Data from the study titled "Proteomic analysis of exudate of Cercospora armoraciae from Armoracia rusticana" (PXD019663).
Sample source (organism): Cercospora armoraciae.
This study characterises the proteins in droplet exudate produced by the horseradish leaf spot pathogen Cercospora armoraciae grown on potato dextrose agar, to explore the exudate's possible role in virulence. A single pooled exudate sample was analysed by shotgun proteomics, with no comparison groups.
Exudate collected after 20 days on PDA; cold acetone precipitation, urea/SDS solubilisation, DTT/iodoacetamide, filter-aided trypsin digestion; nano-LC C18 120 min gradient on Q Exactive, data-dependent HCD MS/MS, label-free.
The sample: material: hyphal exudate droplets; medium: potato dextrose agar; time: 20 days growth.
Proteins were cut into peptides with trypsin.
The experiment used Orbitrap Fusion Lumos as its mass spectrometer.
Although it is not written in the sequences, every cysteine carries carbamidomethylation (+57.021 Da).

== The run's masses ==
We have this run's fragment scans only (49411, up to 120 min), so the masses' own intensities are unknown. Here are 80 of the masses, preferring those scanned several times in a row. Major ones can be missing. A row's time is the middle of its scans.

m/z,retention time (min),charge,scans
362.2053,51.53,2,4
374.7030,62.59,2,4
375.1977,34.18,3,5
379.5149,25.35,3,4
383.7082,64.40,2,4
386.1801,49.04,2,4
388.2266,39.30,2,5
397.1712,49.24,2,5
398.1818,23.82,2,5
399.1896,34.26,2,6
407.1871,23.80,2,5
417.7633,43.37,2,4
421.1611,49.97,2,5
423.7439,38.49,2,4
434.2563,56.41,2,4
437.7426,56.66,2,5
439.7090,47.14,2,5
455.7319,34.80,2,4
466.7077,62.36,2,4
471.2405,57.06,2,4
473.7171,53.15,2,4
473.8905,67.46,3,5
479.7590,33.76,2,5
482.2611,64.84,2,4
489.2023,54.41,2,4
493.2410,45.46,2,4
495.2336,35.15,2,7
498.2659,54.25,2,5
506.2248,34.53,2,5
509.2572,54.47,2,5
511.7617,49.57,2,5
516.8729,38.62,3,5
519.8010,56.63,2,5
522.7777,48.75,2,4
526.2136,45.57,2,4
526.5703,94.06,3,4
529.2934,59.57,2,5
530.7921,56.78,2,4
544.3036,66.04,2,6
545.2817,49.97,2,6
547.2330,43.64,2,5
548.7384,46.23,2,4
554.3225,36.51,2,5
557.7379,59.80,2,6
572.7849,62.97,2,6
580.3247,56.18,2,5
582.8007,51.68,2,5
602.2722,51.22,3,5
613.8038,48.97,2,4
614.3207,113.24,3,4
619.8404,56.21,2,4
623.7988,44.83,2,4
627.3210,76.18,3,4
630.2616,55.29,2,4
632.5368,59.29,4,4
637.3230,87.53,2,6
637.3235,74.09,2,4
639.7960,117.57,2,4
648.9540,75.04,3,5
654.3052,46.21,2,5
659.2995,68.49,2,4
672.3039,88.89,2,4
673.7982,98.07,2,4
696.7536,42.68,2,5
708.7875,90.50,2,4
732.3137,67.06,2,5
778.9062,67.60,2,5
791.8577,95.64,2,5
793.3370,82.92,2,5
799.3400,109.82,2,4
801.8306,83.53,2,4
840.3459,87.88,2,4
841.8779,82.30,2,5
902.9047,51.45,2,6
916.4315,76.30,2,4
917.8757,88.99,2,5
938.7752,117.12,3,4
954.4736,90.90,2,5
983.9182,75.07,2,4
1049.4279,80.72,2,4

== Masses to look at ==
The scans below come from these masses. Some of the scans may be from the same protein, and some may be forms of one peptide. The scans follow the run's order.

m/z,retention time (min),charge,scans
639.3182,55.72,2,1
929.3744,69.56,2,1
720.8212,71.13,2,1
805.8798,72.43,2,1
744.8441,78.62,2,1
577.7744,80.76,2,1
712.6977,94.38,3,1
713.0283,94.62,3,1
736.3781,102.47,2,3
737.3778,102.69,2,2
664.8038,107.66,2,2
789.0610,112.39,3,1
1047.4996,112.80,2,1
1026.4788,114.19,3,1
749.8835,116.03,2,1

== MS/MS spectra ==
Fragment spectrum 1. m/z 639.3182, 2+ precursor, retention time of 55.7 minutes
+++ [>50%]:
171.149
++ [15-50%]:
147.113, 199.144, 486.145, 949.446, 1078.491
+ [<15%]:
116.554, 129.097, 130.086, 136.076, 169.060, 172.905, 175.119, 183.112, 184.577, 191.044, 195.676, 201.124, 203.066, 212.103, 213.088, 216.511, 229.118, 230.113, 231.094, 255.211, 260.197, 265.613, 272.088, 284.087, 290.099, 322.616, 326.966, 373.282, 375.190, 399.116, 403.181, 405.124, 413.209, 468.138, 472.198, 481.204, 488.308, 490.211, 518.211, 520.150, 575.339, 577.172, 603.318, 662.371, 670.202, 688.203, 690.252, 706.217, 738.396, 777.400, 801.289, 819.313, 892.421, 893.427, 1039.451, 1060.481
Ion assignments: 171.149 is a2, 199.144 is b2, 1078.491 is y10, 949.446 is y9, 147.113 is y1, 662.371 is y6, 229.118 is internal-VE, 1060.481 is y10-18, 201.124 is internal-VE-28, 260.197 is y2, 130.086 is y1-17, 777.400 is y7, 575.339 is y5, 488.308 is y4, 373.282 is y3, 405.124 is internal-DDSS, 893.427 is y8+i, 892.421 is y8, 290.099 is internal-DSS, 403.181 is internal-SSDI, 272.088 is internal-DSS-18, 203.066 is internal-DS
Putative peptide: VVEGDDSSDIIK picked at isotope +1
Match probability: 99%
Next best: n/a

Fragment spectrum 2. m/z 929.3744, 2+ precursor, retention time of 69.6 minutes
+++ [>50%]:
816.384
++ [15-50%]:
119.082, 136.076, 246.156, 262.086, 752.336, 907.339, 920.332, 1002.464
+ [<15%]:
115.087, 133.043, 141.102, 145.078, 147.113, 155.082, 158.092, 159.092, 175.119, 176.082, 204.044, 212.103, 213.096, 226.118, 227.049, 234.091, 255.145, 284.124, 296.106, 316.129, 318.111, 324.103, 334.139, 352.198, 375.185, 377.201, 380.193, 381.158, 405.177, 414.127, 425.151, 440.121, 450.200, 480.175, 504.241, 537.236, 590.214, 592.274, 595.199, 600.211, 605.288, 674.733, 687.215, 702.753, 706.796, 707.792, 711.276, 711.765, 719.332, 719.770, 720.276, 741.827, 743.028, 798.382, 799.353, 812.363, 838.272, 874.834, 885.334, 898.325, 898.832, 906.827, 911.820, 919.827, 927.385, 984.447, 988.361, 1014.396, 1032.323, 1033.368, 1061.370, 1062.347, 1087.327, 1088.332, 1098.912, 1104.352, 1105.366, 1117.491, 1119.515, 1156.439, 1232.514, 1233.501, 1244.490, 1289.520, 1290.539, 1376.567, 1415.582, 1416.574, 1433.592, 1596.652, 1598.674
Ion assignments: 816.384 is y7, 262.086 is b2, 1002.464 is y8, 136.076 is imm. Y, 246.156 is y2, 1117.491 is y9, 1433.592 is y13, 175.119 is y1, 212.103 is internal-PN, 234.091 is a2, 799.353 is y7-17, 719.332 is y6, 1596.652 is y14, 605.288 is y5, 1376.567 is y12, 296.106 is internal-CY-28, 133.043 is imm. C(cam), 504.241 is y4, 425.151 is b3, 1232.514 is y10, 1416.574 is y13-17, 798.382 is y7-18, 1415.582 is y13-18, 159.092 is imm. W, 158.092 is y1-17, 324.103 is internal-CY, 984.447 is y8-18, 838.272 is b8-18
Putative peptide: TCYGSGDDWPNTEEAR
Match probability: 99%
Next best: n/a

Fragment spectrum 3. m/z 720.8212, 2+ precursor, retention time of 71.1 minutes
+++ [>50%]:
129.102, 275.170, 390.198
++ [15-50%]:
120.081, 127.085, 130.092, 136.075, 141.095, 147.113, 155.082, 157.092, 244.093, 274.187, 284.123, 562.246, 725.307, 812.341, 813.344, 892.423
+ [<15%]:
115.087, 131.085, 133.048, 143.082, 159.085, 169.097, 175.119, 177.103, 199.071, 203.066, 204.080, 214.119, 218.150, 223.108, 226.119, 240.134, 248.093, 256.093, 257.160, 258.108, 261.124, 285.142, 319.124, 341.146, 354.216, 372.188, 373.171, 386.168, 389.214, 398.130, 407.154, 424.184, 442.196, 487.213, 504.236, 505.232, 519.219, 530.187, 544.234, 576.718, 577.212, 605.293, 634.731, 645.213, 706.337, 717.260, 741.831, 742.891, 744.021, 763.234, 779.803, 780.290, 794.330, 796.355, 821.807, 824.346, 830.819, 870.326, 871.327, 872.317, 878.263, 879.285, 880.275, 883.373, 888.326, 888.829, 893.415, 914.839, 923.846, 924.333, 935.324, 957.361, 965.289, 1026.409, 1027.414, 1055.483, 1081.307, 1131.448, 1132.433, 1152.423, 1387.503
Ion assignments: 274.187 is y2, 136.075 is imm. Y, 892.423 is y7, 706.337 is y6, 389.214 is y3, 605.293 is y5, 372.188 is y3-17, 1055.483 is y8, 175.119 is y1, 115.087 is a2, 258.108 is b3, 143.082 is b2, 487.213 is y4-17, 504.236 is y4, 386.168 is b4, 257.160 is y2-17
Putative peptide: AADQYWTTN(+0.98)DVR
Match probability: 99%
Next best: n/a

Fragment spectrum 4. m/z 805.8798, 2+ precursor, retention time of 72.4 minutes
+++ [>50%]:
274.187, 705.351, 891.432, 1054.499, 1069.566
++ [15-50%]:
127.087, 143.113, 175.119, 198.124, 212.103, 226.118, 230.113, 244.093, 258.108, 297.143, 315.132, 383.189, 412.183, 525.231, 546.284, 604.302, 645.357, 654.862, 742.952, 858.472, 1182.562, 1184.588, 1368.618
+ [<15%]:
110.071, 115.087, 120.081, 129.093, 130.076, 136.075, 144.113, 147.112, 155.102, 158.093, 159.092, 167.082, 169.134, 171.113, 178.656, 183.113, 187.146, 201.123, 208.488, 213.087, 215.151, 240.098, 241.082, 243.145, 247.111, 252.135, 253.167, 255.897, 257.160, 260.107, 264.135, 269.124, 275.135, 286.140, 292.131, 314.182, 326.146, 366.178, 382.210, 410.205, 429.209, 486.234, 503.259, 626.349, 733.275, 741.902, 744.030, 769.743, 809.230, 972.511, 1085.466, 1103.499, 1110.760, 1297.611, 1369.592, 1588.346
Ion assignments: 274.187 is y2, 891.432 is y7, 1054.499 is y8, 705.351 is y6, 226.118 is b2-17, 175.119 is y1, 315.132 is internal-ADQ, 604.302 is y5, 412.183 is b4-17, 258.108 is internal-AAD, 1182.562 is y9, 1368.618 is y11, 503.259 is y4, 144.113 is a1, 314.182 is b3, 243.145 is b2, 136.075 is imm. Y, 215.151 is a2, 429.209 is b4, 486.234 is y4-17, 257.160 is y2-17, 159.092 is imm. W, 158.093 is y1-17
Putative peptide: (+43.01)-KAADQYWTTNDVR
Match probability: 80%
Next best: K(+43.01)AADQYWTTNDVR (confidence 10%); another sequence or form (confidence 10%)

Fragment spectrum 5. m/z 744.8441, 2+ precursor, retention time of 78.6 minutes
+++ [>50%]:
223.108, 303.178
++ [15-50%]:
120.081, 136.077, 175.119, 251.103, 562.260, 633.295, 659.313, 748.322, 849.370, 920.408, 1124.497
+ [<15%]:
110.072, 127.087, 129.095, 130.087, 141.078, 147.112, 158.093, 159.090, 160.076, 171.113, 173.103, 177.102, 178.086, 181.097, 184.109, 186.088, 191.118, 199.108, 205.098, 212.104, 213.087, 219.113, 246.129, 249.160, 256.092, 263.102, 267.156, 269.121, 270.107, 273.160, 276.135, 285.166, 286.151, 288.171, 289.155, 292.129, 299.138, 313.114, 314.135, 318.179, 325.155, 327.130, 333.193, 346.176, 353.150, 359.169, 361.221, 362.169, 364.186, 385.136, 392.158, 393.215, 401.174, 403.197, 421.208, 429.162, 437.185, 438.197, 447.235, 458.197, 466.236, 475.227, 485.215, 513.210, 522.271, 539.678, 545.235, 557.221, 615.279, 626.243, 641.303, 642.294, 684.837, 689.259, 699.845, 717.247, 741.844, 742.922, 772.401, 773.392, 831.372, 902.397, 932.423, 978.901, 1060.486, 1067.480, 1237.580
Ion assignments: 303.178 is y2, 223.108 is a2, 251.103 is b2, 920.408 is y9, 849.370 is y8, 633.295 is y6, 1124.497 is y11, 136.077 is imm. Y, 120.081 is imm. F, 748.322 is y7, 175.119 is y1, 562.260 is y5, 1067.480 is y10, 205.098 is internal-GF, 403.197 is b4-18, 1237.580 is y12, 171.113 is internal-LG, 286.151 is y2-17, 364.186 is b3, 475.227 is y4, 346.176 is b3-18, 177.102 is internal-GF-28, 902.397 is y9-18, 318.179 is internal-LGF, 421.208 is b4, 393.215 is a4, 219.113 is internal-FA, 285.166 is y2-18, 158.093 is y1-17, 615.279 is y6-18, 545.235 is y5-17, 276.135 is internal-GFA, 191.118 is internal-FA-28, 458.197 is y4-17, 401.174 is y3-17
Putative peptide: SYLGFATDASGDQR picked at isotope +1
Match probability: 99%
Next best: n/a

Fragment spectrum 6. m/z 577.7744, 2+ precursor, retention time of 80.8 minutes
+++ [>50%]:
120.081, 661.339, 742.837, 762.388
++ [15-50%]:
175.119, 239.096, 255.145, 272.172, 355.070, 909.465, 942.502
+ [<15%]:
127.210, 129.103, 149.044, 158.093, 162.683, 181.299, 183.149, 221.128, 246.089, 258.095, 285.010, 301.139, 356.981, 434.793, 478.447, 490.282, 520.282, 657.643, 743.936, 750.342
Ion assignments: 762.388 is y7, 661.339 is y6, 120.081 is imm. F, 909.465 is y8, 255.145 is y2-17, 272.172 is y2, 175.119 is y1, 490.282 is y4, 246.089 is b3, 158.093 is y1-17
Putative peptide: GGMFTGNFAPR
Match probability: 99%
Next best: n/a

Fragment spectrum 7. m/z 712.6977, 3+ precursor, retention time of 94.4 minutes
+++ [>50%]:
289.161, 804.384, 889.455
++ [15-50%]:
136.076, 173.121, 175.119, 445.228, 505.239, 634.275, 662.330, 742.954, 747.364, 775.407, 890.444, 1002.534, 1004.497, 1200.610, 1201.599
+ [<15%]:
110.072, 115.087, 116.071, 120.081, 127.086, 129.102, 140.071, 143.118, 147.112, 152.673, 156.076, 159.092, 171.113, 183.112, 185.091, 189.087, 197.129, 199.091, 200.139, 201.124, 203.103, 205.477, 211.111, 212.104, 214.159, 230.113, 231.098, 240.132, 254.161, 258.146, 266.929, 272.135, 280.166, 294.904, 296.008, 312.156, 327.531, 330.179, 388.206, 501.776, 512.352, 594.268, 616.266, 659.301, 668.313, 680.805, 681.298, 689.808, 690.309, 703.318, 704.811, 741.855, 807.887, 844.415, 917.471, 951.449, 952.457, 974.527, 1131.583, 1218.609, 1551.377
Ion assignments: 804.384 is y7, 889.455 is b8, 289.161 is y2, 175.119 is y1, 634.275 is y5, 1004.497 is y9, 662.330 is b6, 775.407 is b7, 505.239 is y4, 136.076 is imm. Y, 747.364 is y6, 445.228 is b8(2+), 1201.599 is b11-17, 1200.610 is b11-18, 1002.534 is b9, 1131.583 is b10, 203.103 is internal-ET-28, 501.776 is b9(2+), 917.471 is y8, 1218.609 is b11, 616.266 is y5-18, 388.206 is b7(2+), 171.113 is internal-GL, 201.124 is internal-SI, 189.087 is internal-TS, 272.135 is y2-17, 231.098 is internal-ET, 183.112 is internal-SI-18, 258.146 is internal-SGL, 254.161 is b2, 143.118 is internal-GL-28, 240.132 is internal-SGL-18
Putative peptide: RPYTSGLNLESIGLETDNR picked at isotope +1
Match probability: 99%
Next best: n/a

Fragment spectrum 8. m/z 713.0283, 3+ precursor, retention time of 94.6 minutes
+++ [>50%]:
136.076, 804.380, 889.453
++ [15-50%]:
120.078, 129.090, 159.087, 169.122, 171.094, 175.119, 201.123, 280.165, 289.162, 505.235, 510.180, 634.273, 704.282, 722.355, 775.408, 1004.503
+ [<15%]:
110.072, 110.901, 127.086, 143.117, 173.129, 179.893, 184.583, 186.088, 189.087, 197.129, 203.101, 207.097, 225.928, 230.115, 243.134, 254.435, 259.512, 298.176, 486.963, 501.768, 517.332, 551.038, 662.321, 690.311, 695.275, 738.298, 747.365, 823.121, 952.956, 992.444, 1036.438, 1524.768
Ion assignments: 804.380 is y7, 136.076 is imm. Y, 889.453 is b8, 289.162 is y2, 175.119 is y1, 505.235 is y4, 1004.503 is y9, 634.273 is y5, 201.123 is internal-SI, 775.408 is b7, 189.087 is internal-TS, 501.768 is b9(2+), 662.321 is b6, 173.129 is internal-SI-28, 747.365 is y6, 243.134 is internal-LE
Putative peptide: RPYTSGLNLESIGLETDNR picked at isotope +2
Match probability: 99%
Next best: n/a

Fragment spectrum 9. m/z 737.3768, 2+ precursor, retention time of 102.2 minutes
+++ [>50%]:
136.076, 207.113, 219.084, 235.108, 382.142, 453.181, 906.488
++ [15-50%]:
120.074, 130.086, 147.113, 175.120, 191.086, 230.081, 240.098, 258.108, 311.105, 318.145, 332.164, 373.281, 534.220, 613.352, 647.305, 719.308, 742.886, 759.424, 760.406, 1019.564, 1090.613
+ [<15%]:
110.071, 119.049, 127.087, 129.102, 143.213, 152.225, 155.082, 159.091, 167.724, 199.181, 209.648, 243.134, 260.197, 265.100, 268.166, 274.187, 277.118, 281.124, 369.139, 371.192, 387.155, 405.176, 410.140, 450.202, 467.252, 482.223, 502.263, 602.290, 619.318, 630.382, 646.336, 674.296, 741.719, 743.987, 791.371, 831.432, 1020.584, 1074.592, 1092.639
Ion assignments: 382.142 is b3, 136.076 is imm. Y, 906.488 is y7, 207.113 is a2, 453.181 is b4, 235.108 is b2, 147.113 is y1, 759.424 is y6, 1090.613 is y9, 332.164 is internal-M(+15.99)AL, 534.220 is internal-FEQE, 318.145 is b3-64, 258.108 is internal-EQ, 613.352 is y5-17, 240.098 is internal-EQ-18, 373.281 is y3, 130.086 is y1-17, 311.105 is internal-YM(+15.99), 277.118 is internal-FE, 260.197 is y2, 405.176 is internal-FEQ, 129.102 is y1-18, 371.192 is internal-QEL, 502.263 is b5-64, 630.382 is y5, 243.134 is internal-EL
Putative peptide: AYM(+15.99)ALFEQELIK picked at isotope +2
Match probability: 90%
Next best: n/a

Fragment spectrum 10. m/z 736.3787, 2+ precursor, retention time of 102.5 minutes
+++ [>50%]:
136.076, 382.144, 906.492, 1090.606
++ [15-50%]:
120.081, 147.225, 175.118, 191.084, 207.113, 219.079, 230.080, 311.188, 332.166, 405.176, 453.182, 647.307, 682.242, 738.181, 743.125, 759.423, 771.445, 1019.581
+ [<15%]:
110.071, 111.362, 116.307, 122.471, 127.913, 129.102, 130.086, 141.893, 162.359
Ion assignments: 136.076 is imm. Y, 906.492 is y7, 382.144 is b3, 1090.606 is y9, 207.113 is a2, 759.423 is y6, 219.079 is internal-M(+15.99)A, 453.182 is b4, 1019.581 is y8, 405.176 is internal-FEQ, 332.166 is internal-M(+15.99)AL, 191.084 is internal-M(+15.99)A-28, 120.081 is imm. F, 129.102 is y1-18, 130.086 is y1-17
Putative peptide: AYM(+15.99)ALFEQELIK
Match probability: 90%
Next best: n/a

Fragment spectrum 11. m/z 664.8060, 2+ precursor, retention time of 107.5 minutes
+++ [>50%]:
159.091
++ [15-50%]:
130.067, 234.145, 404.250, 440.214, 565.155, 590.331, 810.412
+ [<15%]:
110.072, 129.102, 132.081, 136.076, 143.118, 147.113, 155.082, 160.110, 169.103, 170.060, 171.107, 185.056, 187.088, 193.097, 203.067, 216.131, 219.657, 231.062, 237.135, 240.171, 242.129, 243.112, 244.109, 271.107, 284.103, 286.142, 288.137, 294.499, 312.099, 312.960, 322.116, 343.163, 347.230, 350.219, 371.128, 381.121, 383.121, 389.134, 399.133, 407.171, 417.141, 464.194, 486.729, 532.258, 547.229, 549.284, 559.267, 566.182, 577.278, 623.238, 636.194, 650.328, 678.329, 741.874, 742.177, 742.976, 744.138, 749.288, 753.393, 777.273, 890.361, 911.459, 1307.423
Ion assignments: 159.091 is imm. W, 234.145 is y2, 404.250 is y4, 810.412 is y7, 590.331 is y5, 464.194 is internal-GYWG, 911.459 is y8, 136.076 is imm. Y, 129.102 is y1-18, 244.109 is internal-WG, 203.067 is a2, 231.062 is b2, 347.230 is y3, 407.171 is internal-GYW, 147.113 is y1, 753.393 is y6, 417.141 is b3, 399.133 is b3-18, 288.137 is internal-WT
Putative peptide: DDWTGYWGISK picked at isotope +1
Match probability: 90%
Next best: n/a

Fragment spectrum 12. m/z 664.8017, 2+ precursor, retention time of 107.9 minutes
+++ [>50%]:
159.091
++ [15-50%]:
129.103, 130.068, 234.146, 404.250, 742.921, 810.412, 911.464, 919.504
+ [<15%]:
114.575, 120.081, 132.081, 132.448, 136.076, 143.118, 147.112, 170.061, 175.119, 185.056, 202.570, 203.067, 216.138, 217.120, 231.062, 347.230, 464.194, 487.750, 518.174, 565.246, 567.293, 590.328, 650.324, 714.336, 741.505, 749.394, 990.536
Ion assignments: 159.091 is imm. W, 234.146 is y2, 810.412 is y7, 911.464 is y8, 404.250 is y4, 129.103 is y1-18, 590.328 is y5, 464.194 is internal-GYWG, 136.076 is imm. Y, 203.067 is a2, 231.062 is b2, 147.112 is y1, 216.138 is y2-18, 347.230 is y3, 217.120 is y2-17
Putative peptide: DDWTGYWGISK picked at isotope +1
Match probability: 99%
Next best: n/a

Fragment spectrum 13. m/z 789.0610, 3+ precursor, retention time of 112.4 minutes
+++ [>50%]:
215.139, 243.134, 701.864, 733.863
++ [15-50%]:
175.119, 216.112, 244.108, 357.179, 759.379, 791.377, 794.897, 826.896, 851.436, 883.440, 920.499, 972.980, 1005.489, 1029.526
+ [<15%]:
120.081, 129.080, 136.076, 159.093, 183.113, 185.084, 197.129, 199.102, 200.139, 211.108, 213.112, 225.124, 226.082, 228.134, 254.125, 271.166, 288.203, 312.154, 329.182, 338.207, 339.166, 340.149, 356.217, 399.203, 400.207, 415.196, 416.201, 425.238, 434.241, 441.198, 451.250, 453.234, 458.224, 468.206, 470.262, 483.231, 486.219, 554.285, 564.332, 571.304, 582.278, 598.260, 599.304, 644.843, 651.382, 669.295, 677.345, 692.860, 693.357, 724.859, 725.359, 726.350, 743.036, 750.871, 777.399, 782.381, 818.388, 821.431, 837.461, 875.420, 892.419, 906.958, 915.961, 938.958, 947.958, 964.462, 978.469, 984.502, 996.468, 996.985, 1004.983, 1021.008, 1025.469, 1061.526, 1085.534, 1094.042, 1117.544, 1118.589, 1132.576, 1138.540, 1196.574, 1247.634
Ion assignments: 701.864 is y11-64(2+), 243.134 is b2, 733.863 is y11(2+), 215.139 is a2, 794.897 is y13-64(2+), 972.980 is y16-64(2+), 826.896 is y13(2+), 920.499 is y7-64, 357.179 is internal-EIN, 1005.489 is y16(2+)+i, 851.436 is y14-64(2+), 1029.526 is y17-64(2+), 175.119 is y1, 759.379 is y12-64(2+), 791.377 is y12(2+), 883.440 is y14(2+), 228.134 is internal-IN, 1132.576 is y9-64, 1004.983 is y16(2+), 483.231 is internal-N(+0.98)NRP, 915.961 is y15-64(2+), 984.502 is y7, 947.958 is y15(2+), 339.166 is internal-EIN-18, 136.076 is imm. Y, 159.093 is imm. W, 356.217 is b3, 1061.526 is y17(2+), 453.234 is b4-17, 599.304 is b5, 651.382 is y5, 837.461 is y6, 486.219 is internal-EINE, 225.124 is b2-18, 582.278 is b5-17, 725.359 is y11-18(2+)+i, 818.388 is y13-17(2+), 996.468 is y16-17(2+), 1196.574 is y9, 470.262 is b4, 434.241 is y3-17, 938.958 is y15-18(2+), 200.139 is internal-IN-28, 288.203 is y2, 724.859 is y11-18(2+), 338.207 is b3-18, 1247.634 is b11-18
Putative peptide: LEINELAN(+0.98)NRPDM(+15.99)WSLYIR picked at isotope +1
Match probability: 90%
Next best: n/a

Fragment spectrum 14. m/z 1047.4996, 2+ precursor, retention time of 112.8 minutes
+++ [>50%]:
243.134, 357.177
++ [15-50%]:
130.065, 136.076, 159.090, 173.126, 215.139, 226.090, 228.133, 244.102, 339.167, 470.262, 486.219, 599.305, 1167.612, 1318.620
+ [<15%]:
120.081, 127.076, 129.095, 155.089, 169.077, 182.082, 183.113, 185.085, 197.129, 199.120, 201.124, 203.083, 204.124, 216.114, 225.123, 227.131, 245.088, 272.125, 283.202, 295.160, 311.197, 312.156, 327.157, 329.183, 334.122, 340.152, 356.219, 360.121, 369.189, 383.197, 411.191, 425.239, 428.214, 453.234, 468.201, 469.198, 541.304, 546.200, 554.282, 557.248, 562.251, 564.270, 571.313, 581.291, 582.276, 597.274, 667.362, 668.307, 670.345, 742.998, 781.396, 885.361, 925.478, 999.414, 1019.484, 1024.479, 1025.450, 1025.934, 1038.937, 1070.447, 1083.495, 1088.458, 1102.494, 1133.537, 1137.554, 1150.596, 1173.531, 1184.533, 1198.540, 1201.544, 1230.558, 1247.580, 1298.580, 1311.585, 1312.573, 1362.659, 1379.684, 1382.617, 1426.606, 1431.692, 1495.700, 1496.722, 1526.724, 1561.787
Ion assignments: 243.134 is b2, 357.177 is internal-EIN, 215.139 is a2, 599.305 is b5, 159.090 is imm. W, 136.076 is imm. Y, 486.219 is internal-EINE, 470.262 is b4, 1167.612 is b10, 339.167 is internal-EIN-18, 1318.620 is y11-64, 360.121 is internal-PDM(+15.99), 1247.580 is y10-64, 1382.617 is y11, 1311.585 is y10, 356.219 is b3, 582.276 is b5-17, 182.082 is y1, 453.234 is b4-17, 428.214 is internal-NELA, 1379.684 is b12, 1495.700 is y12, 1133.537 is y9-64, 225.123 is b2-18, 581.291 is b5-18, 369.189 is internal-RPD, 1362.659 is b12-17, 1526.724 is b13, 1083.495 is y8, 546.200 is internal-PDM(+15.99)W, 1150.596 is b10-17
Putative peptide: LEINELANNRPDM(+15.99)WSLY
Match probability: 99%
Next best: n/a

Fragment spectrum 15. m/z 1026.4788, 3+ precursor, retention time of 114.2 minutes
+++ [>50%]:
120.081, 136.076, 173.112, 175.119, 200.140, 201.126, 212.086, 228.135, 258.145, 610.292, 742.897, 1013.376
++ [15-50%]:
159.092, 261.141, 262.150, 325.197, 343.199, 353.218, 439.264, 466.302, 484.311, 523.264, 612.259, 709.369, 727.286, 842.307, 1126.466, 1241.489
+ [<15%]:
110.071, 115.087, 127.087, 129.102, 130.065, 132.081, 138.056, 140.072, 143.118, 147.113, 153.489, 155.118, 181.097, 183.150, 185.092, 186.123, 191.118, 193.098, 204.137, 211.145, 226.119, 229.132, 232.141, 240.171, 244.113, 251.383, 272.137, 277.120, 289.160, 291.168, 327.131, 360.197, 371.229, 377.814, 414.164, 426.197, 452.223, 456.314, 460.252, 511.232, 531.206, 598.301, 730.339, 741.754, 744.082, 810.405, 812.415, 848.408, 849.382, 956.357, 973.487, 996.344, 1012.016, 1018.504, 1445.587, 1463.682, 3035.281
Ion assignments: 1013.376 is y8, 120.081 is imm. F, 136.076 is imm. Y, 258.145 is b3, 201.126 is b2, 175.119 is y1, 1126.466 is y9, 727.286 is y5, 1241.489 is y10, 842.307 is y6, 484.311 is b5, 466.302 is b5-18, 353.218 is b4-18, 612.259 is y4, 996.344 is y8-17, 1445.587 is y12, 289.160 is y2, 956.357 is y7, 452.223 is y3, 371.229 is b4, 272.137 is y2-17
Putative peptide: SLGLLFEVQNLNSNTGFDLGNDDCYNR picked at isotope +2
Match probability: 95%
Next best: n/a

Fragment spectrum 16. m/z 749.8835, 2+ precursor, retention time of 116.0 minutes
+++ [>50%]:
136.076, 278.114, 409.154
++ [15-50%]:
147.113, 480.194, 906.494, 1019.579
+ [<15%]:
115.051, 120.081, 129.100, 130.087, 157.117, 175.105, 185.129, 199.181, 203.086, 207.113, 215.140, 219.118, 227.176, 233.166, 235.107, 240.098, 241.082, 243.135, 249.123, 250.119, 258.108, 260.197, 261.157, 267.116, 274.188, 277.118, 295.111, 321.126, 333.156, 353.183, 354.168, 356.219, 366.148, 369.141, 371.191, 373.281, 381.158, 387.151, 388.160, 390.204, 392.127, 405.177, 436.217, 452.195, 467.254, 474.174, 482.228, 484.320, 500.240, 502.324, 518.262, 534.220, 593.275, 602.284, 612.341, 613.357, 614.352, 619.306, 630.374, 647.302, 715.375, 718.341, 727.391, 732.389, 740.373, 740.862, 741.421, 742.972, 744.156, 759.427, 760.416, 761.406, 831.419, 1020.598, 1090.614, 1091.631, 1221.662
Relative to scan 10, this peptide measures about 27.01 Da heavier. The peaks in common include scan 10's y6, y7, y8 and y9. Shifted by that mass: that scan's b3 to 409.154, b4 to 480.194.
Ion assignments: 278.114 is b2, 136.076 is imm. Y, 409.154 is b3, 480.194 is b4, 906.494 is y7, 147.113 is y1, 1019.579 is y8, 1090.614 is y9, 759.427 is y6, 258.108 is internal-EQ, 366.148 is internal-YMA, 130.087 is y1-17, 240.098 is internal-EQ-18, 534.220 is internal-FEQE, 260.197 is y2, 502.324 is y4, 120.081 is imm. F, 371.191 is internal-QEL, 369.141 is internal-EQE-18, 381.158 is a3, 405.177 is internal-FEQ, 277.118 is internal-FE, 593.275 is b5, 295.111 is internal-YM, 267.116 is internal-YM-28, 250.119 is a2, 373.281 is y3, 387.151 is internal-EQE, 613.357 is y5-17, 243.135 is internal-EL, 203.086 is internal-MA, 353.183 is internal-QEL-18, 390.204 is internal-LFE, 741.421 is y6-18, 199.181 is internal-LI-28, 1221.662 is y10, 185.129 is internal-AL, 115.051 is b1, 227.176 is internal-LI, 518.262 is internal-LFEQ, 215.140 is internal-EL-28, 249.123 is internal-FE-28, 452.195 is a4, 356.219 is internal-ELI
Putative peptide: (+43.01)-AYMALFEQELIK
Match probability: 90%
Next best: n/a

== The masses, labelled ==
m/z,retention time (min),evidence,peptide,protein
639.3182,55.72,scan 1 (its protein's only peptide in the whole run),VVEGDDSSDIIK picked at isotope +1,Dihydrolipoyl dehydrogenase (A0A9P3CSY9) (rests on one peptide)
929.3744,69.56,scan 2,TCYGSGDDWPNTEEAR,Secreted protein (A0A9P3FFX9)
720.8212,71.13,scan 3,AADQYWTTN(+0.98)DVR,tyrosinase (A0A9P3D0K0)
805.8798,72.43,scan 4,(+43.01)-KAADQYWTTNDVR (site uncertain),tyrosinase (A0A9P3D0K0)
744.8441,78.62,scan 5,SYLGFATDASGDQR picked at isotope +1,tyrosinase (A0A9P3D0K0)
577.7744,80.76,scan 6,GGMFTGNFAPR,Secreted protein (A0A9P3FFX9)
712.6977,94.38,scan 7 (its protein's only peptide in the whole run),RPYTSGLNLESIGLETDNR picked at isotope +1,Dihydrolipoyl dehydrogenase (A0A9P3CSY9) (rests on one peptide)
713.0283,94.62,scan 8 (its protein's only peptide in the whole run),RPYTSGLNLESIGLETDNR picked at isotope +2,Dihydrolipoyl dehydrogenase (A0A9P3CSY9) (rests on one peptide)
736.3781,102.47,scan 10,AYM(+15.99)ALFEQELIK,tyrosinase (A0A9P3D0K0)
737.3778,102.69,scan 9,AYM(+15.99)ALFEQELIK picked at isotope +2,tyrosinase (A0A9P3D0K0)
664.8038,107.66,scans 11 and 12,DDWTGYWGISK picked at isotope +1,tyrosinase (A0A9P3D0K0)
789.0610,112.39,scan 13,LEINELAN(+0.98)NRPDM(+15.99)WSLYIR picked at isotope +1,tyrosinase (A0A9P3D0K0)
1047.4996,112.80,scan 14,LEINELANNRPDM(+15.99)WSLY,tyrosinase (A0A9P3D0K0)
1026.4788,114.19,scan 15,SLGLLFEVQNLNSNTGFDLGNDDCYNR picked at isotope +2,Secreted protein (A0A9P3FFX9)
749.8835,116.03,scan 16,(+43.01)-AYMALFEQELIK,tyrosinase (A0A9P3D0K0)

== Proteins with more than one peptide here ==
- Scans 1, 7 and 8: 2 peptides of Dihydrolipoyl dehydrogenase (CKM354_001134900, A0A9P3CSY9, Cercospora kikuchii). These scans cover residues 286-297 and 323-341 of its 515 residues.
- Scans 2, 6 and 15: 3 peptides of Secreted protein (CKM354_000903400, A0A9P3FFX9, Cercospora kikuchii). These scans cover residues 22-37, 48-58 and 71-97 of its 125 residues.
- Scans 3, 4, 5, 9, 10, 11, 12, 13, 14 and 16: 7 peptides of tyrosinase (CKM354_001163700, A0A9P3D0K0, Cercospora kikuchii). These scans cover residues 62-80, 91-101, 139-150, 280-293 and 386-398 of its 824 residues.